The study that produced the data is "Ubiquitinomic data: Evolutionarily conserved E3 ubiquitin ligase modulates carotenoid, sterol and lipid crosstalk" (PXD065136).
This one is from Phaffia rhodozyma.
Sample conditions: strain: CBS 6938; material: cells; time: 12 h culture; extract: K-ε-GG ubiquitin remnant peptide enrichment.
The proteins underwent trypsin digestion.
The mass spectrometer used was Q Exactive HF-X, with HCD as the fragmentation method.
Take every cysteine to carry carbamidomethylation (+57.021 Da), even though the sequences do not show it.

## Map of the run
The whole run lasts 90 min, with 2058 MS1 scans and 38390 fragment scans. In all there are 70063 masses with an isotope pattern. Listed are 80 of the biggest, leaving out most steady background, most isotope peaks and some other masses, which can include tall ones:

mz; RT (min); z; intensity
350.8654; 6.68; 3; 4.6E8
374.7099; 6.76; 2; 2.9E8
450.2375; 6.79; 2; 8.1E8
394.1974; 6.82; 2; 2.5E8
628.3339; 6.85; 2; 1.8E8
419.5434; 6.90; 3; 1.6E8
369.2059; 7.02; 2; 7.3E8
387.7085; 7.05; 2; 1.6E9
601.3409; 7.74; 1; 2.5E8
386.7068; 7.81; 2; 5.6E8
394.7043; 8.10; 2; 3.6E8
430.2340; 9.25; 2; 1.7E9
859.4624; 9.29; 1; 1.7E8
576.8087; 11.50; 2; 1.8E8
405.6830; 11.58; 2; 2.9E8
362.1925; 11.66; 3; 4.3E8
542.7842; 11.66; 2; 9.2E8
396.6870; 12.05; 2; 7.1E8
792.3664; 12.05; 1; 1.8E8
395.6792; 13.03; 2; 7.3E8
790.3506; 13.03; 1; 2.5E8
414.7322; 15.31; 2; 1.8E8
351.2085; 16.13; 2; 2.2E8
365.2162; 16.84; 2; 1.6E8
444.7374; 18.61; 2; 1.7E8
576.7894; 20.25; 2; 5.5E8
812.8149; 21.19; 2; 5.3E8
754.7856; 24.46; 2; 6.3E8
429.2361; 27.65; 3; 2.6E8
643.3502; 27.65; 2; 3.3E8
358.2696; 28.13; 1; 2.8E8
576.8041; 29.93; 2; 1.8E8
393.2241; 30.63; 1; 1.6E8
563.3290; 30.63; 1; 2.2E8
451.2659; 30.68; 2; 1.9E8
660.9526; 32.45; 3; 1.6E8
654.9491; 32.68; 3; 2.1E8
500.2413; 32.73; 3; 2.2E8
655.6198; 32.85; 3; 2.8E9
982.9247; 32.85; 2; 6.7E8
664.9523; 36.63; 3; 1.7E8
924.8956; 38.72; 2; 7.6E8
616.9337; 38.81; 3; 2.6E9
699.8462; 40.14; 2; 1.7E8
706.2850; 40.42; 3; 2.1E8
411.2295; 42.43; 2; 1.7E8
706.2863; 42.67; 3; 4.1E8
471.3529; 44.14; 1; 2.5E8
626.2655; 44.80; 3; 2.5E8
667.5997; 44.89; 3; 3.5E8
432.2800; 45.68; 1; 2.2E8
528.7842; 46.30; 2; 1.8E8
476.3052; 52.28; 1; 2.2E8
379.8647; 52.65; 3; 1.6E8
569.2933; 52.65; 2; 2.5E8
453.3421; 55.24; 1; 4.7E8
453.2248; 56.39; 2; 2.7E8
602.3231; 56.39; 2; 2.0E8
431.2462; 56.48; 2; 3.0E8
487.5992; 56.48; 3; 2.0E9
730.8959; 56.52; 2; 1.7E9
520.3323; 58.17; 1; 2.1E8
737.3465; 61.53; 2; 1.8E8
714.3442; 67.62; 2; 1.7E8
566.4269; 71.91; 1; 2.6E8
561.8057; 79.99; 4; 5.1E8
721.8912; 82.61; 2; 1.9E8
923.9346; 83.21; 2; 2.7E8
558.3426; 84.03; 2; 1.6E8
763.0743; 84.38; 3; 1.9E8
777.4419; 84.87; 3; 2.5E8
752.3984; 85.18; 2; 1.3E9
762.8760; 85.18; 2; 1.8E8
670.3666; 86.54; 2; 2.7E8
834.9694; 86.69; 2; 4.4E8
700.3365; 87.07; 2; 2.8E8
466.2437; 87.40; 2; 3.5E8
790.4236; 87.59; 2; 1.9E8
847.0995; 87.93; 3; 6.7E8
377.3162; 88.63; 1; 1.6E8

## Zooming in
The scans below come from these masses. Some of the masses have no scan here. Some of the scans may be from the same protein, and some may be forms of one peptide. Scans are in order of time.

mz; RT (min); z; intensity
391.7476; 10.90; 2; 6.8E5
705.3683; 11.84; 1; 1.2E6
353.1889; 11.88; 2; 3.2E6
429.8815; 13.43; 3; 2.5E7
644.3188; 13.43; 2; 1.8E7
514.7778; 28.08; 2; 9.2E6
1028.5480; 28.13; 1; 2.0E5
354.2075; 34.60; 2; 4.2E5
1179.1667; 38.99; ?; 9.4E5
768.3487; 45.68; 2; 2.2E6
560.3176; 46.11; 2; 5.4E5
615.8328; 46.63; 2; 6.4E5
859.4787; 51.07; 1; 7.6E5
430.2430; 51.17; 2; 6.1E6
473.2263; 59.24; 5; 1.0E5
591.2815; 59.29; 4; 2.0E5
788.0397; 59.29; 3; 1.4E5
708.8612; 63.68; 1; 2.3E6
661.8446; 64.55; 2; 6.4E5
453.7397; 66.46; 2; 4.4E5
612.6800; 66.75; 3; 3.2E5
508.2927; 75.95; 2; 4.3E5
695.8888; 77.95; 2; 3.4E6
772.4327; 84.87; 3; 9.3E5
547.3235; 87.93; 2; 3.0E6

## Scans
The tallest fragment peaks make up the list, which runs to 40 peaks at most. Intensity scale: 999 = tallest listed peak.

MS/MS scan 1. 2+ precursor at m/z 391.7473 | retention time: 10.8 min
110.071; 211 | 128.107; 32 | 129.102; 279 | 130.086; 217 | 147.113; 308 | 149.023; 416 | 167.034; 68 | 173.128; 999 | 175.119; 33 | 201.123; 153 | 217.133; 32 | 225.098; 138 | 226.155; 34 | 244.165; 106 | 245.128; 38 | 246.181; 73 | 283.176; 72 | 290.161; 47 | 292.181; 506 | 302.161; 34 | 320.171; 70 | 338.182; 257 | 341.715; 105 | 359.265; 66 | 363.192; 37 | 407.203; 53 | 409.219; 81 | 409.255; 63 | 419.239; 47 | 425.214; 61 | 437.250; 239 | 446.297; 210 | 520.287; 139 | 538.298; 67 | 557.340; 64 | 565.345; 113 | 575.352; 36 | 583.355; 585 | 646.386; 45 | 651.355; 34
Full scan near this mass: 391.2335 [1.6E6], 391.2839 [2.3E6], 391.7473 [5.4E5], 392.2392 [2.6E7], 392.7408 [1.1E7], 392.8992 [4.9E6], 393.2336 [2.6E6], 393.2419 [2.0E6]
Likeliest peptide: no confident match
Seems to contain ions of: TVHSLVK/2 at m/z 392.24, with y1 147.113, b2 201.123, y2 246.181, b3 338.182, y3 359.265, b4 425.214, y4 446.297, b5 538.298, y5 583.355

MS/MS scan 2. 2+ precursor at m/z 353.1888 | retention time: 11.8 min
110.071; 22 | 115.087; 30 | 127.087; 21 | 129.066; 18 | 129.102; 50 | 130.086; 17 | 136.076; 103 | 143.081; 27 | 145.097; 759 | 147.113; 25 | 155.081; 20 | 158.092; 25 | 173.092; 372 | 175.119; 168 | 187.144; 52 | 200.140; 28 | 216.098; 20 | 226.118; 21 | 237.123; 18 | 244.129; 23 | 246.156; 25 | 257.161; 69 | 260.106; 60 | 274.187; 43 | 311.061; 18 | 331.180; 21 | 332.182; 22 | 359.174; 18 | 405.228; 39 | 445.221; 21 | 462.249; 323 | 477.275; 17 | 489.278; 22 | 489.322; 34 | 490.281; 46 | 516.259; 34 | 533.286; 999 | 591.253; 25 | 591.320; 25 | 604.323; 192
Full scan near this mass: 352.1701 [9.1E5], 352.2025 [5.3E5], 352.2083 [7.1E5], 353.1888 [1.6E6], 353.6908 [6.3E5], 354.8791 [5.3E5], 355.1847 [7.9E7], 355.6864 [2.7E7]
Likeliest peptide: TAAGMVR (99%)
Marked peaks:
- 533.286: y5
- 145.097: a2
- 173.092: b2
- 462.249: y4
- 604.323: y6
- 175.119: y1
- 257.161: y2-NH3
- 260.106: int(AGM)
- 274.187: y2
- 405.228: y3
- 516.259: y5-NH3
- 115.087: int(AA-CO)
- 143.081: int(AA)
- 158.092: y1-NH3
- 244.129: b3
- 445.221: y4-NH3
- 226.118: b3-H2O
- 155.081: b2-H2O
- 129.066: int(AG)
- 359.174: int(AGMV)

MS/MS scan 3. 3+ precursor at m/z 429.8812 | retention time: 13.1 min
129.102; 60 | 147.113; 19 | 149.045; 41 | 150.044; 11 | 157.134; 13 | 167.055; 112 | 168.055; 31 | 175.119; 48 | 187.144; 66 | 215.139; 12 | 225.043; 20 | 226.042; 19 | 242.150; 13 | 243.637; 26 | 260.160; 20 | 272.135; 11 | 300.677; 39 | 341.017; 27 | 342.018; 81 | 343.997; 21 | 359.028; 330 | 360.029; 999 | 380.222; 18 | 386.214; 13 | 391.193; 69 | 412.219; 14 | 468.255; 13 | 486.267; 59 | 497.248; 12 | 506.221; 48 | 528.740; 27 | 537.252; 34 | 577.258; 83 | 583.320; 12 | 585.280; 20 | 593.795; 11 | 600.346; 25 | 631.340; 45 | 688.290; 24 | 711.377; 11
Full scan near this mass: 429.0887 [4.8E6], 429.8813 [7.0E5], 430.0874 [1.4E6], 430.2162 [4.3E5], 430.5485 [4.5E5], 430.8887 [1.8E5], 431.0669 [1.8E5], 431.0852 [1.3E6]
Likeliest peptide: TLRDPQADSER (99%)
Marked peaks:
- 577.258: y5
- 391.193: y3
- 187.144: a2
- 486.267: b4
- 175.119: y1
- 506.221: y4
- 537.252: y9(2+)
- 528.740: y9-NH3(2+)
- 243.637: b4(2+)
- 688.290: y6-NH3
- 585.280: y10-NH3(2+)
- 468.255: b4-H2O
- 583.320: b5
- 497.248: int(RDPQ)
- 215.139: b2
- 711.377: b6
- 593.795: y10(2+)

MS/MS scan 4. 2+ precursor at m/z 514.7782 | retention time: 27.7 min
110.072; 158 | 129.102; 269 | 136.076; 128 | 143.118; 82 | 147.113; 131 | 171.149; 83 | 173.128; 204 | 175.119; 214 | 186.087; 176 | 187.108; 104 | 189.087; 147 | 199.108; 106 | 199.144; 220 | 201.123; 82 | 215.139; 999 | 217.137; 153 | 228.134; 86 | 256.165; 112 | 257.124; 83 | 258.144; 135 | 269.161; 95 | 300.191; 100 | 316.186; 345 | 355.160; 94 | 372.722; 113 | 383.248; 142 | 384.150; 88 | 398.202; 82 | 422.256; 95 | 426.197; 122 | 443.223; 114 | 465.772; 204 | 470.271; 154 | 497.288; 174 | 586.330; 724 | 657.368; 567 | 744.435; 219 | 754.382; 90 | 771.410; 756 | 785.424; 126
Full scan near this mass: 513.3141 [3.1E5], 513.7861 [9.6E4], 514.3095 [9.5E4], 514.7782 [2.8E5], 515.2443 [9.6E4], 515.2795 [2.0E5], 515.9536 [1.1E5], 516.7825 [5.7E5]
Likeliest peptide: SGINAAPSVGR (90%)
Marked peaks:
- 771.410: y8
- 586.330: y6
- 657.368: y7
- 175.119: y1
- 497.288: y5-H2O
- 258.144: b3
- 426.197: b5-NH3
- 443.223: b5
- 355.160: b4-NH3
- 754.382: y8-NH3
- 257.124: int(NAA)

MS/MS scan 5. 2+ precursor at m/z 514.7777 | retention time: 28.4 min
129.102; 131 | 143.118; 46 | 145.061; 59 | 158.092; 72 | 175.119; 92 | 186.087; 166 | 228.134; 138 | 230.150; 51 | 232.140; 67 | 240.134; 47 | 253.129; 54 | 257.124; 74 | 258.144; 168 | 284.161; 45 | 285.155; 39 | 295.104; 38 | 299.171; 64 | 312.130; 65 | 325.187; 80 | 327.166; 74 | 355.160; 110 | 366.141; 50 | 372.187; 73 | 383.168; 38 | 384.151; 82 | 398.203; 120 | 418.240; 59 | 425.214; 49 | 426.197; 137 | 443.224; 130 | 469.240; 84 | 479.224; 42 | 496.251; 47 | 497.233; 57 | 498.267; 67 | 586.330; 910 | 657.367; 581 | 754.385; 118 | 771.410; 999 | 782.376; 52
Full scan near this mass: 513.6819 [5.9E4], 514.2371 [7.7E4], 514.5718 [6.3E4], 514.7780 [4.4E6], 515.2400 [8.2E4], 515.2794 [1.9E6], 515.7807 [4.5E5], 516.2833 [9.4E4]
The same precursor as scan 4. Shared peaks include that scan's b3, b5, y1, y6, y7 and y8.
Likeliest peptide: SGINAAPSVGR (99%)
Marked peaks:
- 771.410: y8
- 586.330: y6
- 657.367: y7
- 258.144: b3
- 186.087: int(NA)
- 228.134: int(IN)
- 426.197: b5-NH3
- 443.224: b5
- 754.385: y8-NH3
- 355.160: b4-NH3
- 175.119: y1
- 327.166: int(AAPS)
- 257.124: int(NAA)
- 372.187: b4
- 158.092: y1-NH3
- 232.140: y2
- 498.267: y5-NH3
- 299.171: int(INA)
- 145.061: b2
- 418.240: y4
- 497.233: b6-NH3
- 230.150: a3
- 425.214: b5-H2O
- 240.134: b3-H2O
- 496.251: b6-H2O
- 284.161: int(PSV)
- 285.155: y6-NH3(2+)

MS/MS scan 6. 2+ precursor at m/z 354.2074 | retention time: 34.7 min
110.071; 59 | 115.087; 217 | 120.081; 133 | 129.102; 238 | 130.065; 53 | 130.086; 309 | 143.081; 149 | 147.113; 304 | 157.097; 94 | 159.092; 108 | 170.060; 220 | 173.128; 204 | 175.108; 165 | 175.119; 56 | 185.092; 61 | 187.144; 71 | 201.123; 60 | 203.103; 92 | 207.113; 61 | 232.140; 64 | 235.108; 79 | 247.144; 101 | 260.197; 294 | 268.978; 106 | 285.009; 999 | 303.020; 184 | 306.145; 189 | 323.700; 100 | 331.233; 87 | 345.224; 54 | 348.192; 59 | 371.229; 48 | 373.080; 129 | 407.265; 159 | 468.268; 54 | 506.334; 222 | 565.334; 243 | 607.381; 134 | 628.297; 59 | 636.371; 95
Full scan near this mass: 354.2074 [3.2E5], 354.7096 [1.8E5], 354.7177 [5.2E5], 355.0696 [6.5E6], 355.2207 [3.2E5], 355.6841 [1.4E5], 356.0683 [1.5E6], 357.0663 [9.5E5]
Likeliest peptide: AASFALK (99%)
Marked peaks:
- 130.086: y1-NH3
- 147.113: y1
- 260.197: y2
- 565.334: y5
- 129.102: y1-H2O
- 115.087: a2
- 306.145: int(ASF)
- 143.081: b2
- 120.081: F immonium
- 636.371: y6
- 331.233: y3

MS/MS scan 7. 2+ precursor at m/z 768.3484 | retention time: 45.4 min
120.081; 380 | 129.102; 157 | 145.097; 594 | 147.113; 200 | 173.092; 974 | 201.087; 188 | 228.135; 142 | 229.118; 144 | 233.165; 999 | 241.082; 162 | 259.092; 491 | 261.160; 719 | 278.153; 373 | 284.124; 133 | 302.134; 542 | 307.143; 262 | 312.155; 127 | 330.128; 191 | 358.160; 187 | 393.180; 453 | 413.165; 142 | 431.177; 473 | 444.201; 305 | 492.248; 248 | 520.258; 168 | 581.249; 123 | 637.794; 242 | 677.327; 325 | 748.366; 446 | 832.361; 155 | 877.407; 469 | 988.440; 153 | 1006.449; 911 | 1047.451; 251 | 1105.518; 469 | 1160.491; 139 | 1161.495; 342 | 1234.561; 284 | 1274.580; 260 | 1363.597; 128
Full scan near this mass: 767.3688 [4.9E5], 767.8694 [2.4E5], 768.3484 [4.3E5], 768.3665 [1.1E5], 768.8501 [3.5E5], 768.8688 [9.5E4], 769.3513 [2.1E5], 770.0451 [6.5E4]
Likeliest peptide: TAEEVEEANAVDMK (99%)
Marked peaks:
- 173.092: b2
- 1006.449: y9
- 145.097: a2
- 302.134: b3
- 259.092: int(EE)
- 431.177: b4
- 877.407: y8
- 1105.518: y10
- 393.180: y3
- 748.366: y7
- 278.153: y2
- 677.327: y6
- 1234.561: y11
- 492.248: y4
- 147.113: y1
- 330.128: int(AEE)
- 201.087: int(AE)
- 358.160: int(EEV)
- 241.082: int(EE-H2O)
- 129.102: y1-H2O
- 988.440: y9-H2O
- 229.118: int(EV)
- 413.165: b4-H2O
- 284.124: b3-H2O
- 1363.597: y12

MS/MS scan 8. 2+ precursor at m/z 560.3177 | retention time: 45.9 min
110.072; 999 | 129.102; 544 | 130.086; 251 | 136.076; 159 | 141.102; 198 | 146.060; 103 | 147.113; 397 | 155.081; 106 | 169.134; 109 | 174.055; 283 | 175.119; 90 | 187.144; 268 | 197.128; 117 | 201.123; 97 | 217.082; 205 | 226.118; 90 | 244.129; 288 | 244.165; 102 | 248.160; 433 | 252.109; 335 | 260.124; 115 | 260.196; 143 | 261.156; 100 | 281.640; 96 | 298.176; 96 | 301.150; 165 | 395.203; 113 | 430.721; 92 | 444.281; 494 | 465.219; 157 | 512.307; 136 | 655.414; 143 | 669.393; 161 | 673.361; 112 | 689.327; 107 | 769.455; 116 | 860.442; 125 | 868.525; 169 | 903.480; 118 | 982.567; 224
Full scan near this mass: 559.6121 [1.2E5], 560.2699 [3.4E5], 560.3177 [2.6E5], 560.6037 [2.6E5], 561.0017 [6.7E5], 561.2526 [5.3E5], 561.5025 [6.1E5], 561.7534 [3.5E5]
Likeliest peptide: HNVNPLNALK (99%)
Marked peaks:
- 110.072: H immonium
- 129.102: y1-H2O
- 147.113: y1
- 252.109: b2
- 130.086: y1-NH3
- 982.567: y9
- 868.525: y8
- 465.219: b4
- 260.196: y2
- 655.414: y6
- 860.442: b8
- 769.455: y7
- 395.203: b7(2+)
- 281.640: b5(2+)
- 430.721: b8(2+)

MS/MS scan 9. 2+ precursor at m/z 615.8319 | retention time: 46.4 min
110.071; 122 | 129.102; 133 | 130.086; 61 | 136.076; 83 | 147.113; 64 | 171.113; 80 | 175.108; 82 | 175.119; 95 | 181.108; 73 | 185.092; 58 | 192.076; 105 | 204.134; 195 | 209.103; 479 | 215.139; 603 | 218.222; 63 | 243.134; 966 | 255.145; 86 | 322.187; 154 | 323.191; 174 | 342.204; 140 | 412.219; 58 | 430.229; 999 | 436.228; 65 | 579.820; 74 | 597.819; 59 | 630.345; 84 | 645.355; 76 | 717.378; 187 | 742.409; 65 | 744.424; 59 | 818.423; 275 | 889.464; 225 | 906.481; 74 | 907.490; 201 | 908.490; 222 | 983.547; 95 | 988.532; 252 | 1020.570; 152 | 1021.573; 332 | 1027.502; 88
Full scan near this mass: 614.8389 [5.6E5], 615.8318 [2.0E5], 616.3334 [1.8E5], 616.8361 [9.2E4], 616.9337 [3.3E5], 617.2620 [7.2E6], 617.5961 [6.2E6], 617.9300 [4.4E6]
Likeliest peptide: LEVATSSIPEGK (99%)
Marked peaks:
- 430.229: y4
- 243.134: b2
- 215.139: a2
- 818.423: y8
- 988.532: y10
- 889.464: y9
- 204.134: y2
- 717.378: y7
- 342.204: b3
- 129.102: y1-H2O
- 630.345: y6
- 171.113: int(VA)
- 436.228: y9-H2O(2+)
- 147.113: y1
- 130.086: y1-NH3
- 412.219: y4-H2O

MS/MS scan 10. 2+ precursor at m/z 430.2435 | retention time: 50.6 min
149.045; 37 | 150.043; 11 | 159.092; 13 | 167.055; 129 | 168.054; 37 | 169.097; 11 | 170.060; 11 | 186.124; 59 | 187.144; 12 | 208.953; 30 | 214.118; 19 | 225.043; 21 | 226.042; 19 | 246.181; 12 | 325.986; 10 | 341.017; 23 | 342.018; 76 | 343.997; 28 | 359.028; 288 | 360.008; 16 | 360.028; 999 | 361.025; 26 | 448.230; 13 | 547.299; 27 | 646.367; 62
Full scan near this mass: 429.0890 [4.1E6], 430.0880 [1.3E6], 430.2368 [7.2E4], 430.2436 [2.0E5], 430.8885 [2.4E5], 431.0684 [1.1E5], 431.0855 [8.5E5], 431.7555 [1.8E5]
Likeliest peptide: NVVVSWR (90%)
Marked peaks:
- 646.367: y5
- 186.124: a2
- 547.299: y4
- 214.118: b2
- 448.230: y3
- 159.092: W immonium

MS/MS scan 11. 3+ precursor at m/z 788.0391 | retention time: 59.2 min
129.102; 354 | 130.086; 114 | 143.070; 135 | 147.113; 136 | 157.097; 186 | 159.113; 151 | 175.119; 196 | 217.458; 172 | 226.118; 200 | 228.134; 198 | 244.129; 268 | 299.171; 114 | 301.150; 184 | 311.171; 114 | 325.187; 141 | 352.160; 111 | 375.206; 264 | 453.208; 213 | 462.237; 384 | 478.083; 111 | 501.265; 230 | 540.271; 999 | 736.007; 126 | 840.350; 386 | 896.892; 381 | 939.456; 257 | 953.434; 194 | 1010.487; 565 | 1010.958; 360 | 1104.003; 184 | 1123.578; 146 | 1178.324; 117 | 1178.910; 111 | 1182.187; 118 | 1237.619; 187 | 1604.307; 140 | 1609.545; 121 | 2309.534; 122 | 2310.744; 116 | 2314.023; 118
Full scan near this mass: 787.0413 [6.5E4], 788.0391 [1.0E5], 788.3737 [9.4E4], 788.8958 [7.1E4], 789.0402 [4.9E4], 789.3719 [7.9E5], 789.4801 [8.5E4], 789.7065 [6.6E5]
Likeliest peptide: GVSVNLIAQHDSHGEYDPMHR (90%)
Marked peaks:
- 540.271: y4
- 840.350: y14(2+)
- 896.892: y15(2+)
- 129.102: a2
- 244.129: b3
- 226.118: b3-H2O
- 175.119: y1
- 953.434: y16(2+)
- 157.097: b2
- 301.150: int(SVN)
- 325.187: b4-H2O
- 736.007: y19(3+)

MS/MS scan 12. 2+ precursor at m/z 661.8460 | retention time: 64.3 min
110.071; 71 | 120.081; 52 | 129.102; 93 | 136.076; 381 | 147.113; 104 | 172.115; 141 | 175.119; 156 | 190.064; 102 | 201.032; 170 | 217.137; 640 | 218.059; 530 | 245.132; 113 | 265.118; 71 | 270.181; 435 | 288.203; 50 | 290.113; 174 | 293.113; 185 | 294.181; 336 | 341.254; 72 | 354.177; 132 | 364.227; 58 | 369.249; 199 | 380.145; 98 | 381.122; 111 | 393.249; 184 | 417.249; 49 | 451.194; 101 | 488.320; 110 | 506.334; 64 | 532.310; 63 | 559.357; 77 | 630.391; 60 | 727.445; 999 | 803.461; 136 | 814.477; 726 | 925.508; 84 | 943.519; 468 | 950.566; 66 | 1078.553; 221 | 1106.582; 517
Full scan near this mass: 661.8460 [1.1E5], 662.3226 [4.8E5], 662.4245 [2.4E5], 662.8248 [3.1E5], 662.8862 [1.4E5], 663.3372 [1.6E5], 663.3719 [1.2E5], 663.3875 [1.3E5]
Likeliest peptide: MIGSMGTLTAAAAK (65%)
Marked peaks:
- 217.137: a2
- 1078.553: y12
- 803.461: y9
- 245.132: b2
- 147.113: y1
- 129.102: y1-H2O
- 532.310: y6

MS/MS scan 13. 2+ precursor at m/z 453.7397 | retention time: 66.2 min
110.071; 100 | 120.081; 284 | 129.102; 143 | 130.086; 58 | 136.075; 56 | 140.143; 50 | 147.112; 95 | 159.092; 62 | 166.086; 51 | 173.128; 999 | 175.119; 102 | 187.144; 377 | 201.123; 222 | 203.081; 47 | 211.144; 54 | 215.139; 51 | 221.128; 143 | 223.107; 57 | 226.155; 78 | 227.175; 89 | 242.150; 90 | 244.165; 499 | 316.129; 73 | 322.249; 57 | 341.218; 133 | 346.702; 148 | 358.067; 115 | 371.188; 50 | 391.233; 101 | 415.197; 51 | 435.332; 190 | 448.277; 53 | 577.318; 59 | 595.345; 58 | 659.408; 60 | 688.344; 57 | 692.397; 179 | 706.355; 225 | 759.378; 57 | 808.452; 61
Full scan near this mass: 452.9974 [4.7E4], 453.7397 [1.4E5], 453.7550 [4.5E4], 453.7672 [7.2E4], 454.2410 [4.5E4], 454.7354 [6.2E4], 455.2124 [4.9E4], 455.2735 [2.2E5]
Likeliest peptide: TVEWFPK (99%)
Marked peaks:
- 173.128: a2
- 244.165: y2
- 120.081: F immonium
- 706.355: y5
- 201.123: b2
- 129.102: y1-H2O
- 391.233: y3
- 147.112: y1
- 226.155: y2-H2O
- 316.129: int(EW)
- 159.092: W immonium
- 577.318: y4
- 130.086: y1-NH3
- 688.344: y5-H2O
- 415.197: int(VEW)

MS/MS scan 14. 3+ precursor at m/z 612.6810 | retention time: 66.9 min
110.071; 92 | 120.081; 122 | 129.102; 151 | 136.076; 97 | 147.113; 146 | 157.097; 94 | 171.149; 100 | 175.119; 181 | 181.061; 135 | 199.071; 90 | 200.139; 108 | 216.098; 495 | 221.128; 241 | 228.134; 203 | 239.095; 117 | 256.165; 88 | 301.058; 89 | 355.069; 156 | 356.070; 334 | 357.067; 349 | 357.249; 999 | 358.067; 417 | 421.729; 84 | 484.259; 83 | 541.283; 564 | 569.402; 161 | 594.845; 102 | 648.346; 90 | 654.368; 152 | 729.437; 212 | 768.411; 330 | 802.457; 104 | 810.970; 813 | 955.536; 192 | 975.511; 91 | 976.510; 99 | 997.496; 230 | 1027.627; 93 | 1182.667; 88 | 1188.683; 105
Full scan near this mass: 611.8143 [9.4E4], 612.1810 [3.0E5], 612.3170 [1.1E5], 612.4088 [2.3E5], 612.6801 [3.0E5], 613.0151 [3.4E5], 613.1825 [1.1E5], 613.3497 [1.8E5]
Likeliest peptide: SQYLRPPLINIGTHAR (99%)
Marked peaks:
- 810.970: y14(2+)
- 541.283: y5
- 216.098: b2
- 768.411: y7
- 729.437: y13(2+)
- 228.134: int(IN)
- 955.536: b8
- 175.119: y1
- 654.368: y6
- 200.139: int(IN-CO)
- 1188.683: y11
- 802.457: y14-NH3(2+)
- 594.845: y11(2+)
- 136.076: Y immonium
- 110.071: H immonium
- 648.346: b5
- 199.071: b2-NH3
- 1182.667: b10
- 421.729: b7(2+)
- 484.259: y4

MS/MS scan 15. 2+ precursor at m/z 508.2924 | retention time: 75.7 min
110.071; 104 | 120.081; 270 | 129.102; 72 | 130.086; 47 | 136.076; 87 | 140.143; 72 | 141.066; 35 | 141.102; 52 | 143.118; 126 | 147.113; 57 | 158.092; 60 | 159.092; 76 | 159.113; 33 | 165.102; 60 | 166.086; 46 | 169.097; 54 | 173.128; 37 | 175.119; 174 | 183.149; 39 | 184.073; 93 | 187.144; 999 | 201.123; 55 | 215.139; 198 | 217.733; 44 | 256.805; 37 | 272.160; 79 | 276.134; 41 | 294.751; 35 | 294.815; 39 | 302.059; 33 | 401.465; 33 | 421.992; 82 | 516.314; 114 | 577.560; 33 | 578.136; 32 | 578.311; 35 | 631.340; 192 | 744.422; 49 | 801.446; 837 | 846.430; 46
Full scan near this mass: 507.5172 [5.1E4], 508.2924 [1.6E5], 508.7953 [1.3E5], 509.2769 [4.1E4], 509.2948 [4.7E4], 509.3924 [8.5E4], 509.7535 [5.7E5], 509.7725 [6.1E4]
Likeliest peptide: TLGIDELVR (99%)
Marked peaks:
- 187.144: a2
- 801.446: y7
- 215.139: b2
- 631.340: y5
- 175.119: y1
- 516.314: y4
- 272.160: b3
- 158.092: y1-NH3
- 744.422: y6

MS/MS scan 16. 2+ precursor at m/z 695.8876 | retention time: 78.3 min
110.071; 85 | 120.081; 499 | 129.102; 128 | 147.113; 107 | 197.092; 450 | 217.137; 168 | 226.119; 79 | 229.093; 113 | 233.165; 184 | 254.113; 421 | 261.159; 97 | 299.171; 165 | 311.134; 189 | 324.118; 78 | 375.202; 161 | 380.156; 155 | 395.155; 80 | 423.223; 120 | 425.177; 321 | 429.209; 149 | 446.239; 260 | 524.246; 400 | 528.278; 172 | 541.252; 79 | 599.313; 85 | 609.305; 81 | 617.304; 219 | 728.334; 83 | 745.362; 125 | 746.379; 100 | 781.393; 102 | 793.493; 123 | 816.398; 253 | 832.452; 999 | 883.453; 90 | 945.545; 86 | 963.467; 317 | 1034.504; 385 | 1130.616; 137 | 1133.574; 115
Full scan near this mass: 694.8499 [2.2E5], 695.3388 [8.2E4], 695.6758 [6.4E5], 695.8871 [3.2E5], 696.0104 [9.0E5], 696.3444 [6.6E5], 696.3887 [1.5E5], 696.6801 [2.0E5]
Likeliest peptide: FINALPTASLTSR (90%)
Marked peaks:
- 832.452: y8
- 120.081: F immonium
- 446.239: b4
- 233.165: a2
- 299.171: int(INA)
- 375.202: b3
- 429.209: b4-NH3
- 1130.616: y11
- 261.159: b2

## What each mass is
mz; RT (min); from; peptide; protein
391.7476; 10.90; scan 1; unassigned; -
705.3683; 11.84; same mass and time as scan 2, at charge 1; TAAGMVR; Cytochrome oxidase biogenesis protein (A0A0F7SQQ9)
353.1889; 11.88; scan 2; TAAGMVR; Cytochrome oxidase biogenesis protein (A0A0F7SQQ9)
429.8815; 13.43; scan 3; TLRDPQADSER; Cytochrome b-c1 complex subunit Rieske, mitochondrial (A0A0F7SN54)
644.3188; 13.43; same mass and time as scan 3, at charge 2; TLRDPQADSER; Cytochrome b-c1 complex subunit Rieske, mitochondrial (A0A0F7SN54)
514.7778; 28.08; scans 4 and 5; SGINAAPSVGR; Cytochrome b-c1 complex subunit Rieske, mitochondrial (A0A0F7SN54)
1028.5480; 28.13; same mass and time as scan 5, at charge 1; SGINAAPSVGR; Cytochrome b-c1 complex subunit Rieske, mitochondrial (A0A0F7SN54)
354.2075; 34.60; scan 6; AASFALK; Cytochrome b-c1 complex subunit Rieske, mitochondrial (A0A0F7SN54)
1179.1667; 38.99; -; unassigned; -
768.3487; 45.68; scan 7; TAEEVEEANAVDMK; Cytochrome b-c1 complex subunit Rieske, mitochondrial (A0A0F7SN54)
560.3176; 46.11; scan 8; HNVNPLNALK; Cytochrome oxidase biogenesis protein (A0A0F7SQQ9)
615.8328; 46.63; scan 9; LEVATSSIPEGK; Cytochrome b-c1 complex subunit Rieske, mitochondrial (A0A0F7SN54)
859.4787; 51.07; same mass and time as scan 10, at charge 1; NVVVSWR; Cytochrome b-c1 complex subunit Rieske, mitochondrial (A0A0F7SN54)
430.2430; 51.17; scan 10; NVVVSWR; Cytochrome b-c1 complex subunit Rieske, mitochondrial (A0A0F7SN54)
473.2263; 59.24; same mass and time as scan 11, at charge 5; GVSVNLIAQHDSHGEYDPMHR; Cytochrome b-c1 complex subunit Rieske, mitochondrial (A0A0F7SN54)
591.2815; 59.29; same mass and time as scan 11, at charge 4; GVSVNLIAQHDSHGEYDPMHR; Cytochrome b-c1 complex subunit Rieske, mitochondrial (A0A0F7SN54)
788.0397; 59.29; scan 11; GVSVNLIAQHDSHGEYDPMHR; Cytochrome b-c1 complex subunit Rieske, mitochondrial (A0A0F7SN54)
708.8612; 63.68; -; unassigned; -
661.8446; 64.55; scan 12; MIGSMGTLTAAAAK (uncertain); Cytochrome b-c1 complex subunit Rieske, mitochondrial (A0A0F7SN54), if the peptide is right
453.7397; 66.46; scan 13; TVEWFPK; Leucine carboxyl methyltransferase 1 (A0A0F7SS19)
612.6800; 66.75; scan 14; SQYLRPPLINIGTHAR; Leucine carboxyl methyltransferase 1 (A0A0F7SS19)
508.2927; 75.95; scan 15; TLGIDELVR; Leucine carboxyl methyltransferase 1 (A0A0F7SS19)
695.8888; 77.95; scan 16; FINALPTASLTSR; Cytochrome b-c1 complex subunit Rieske, mitochondrial (A0A0F7SN54)
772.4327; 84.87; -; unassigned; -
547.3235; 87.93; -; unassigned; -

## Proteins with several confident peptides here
- Scans 2 and 8: 2 peptides of Cytochrome oxidase biogenesis protein (A0A0F7SQQ9, Phaffia rhodozyma). These scans cover residues 177-183 and 221-230 of its 552 residues.
- Scans 3, 4, 5, 6, 7, 9, 10, 11 and 16: 8 peptides of Cytochrome b-c1 complex subunit Rieske, mitochondrial (A0A0F7SN54, Phaffia rhodozyma). These scans cover residues 11-23, 31-51, 55-61, 69-79, 151-169 and 179-203 of its 274 residues. Scan 12 may belong here too.
- Scans 13, 14 and 15: 3 peptides of Leucine carboxyl methyltransferase 1 (A0A0F7SS19, Phaffia rhodozyma). These scans cover residues 64-88 and 194-200 of its 328 residues.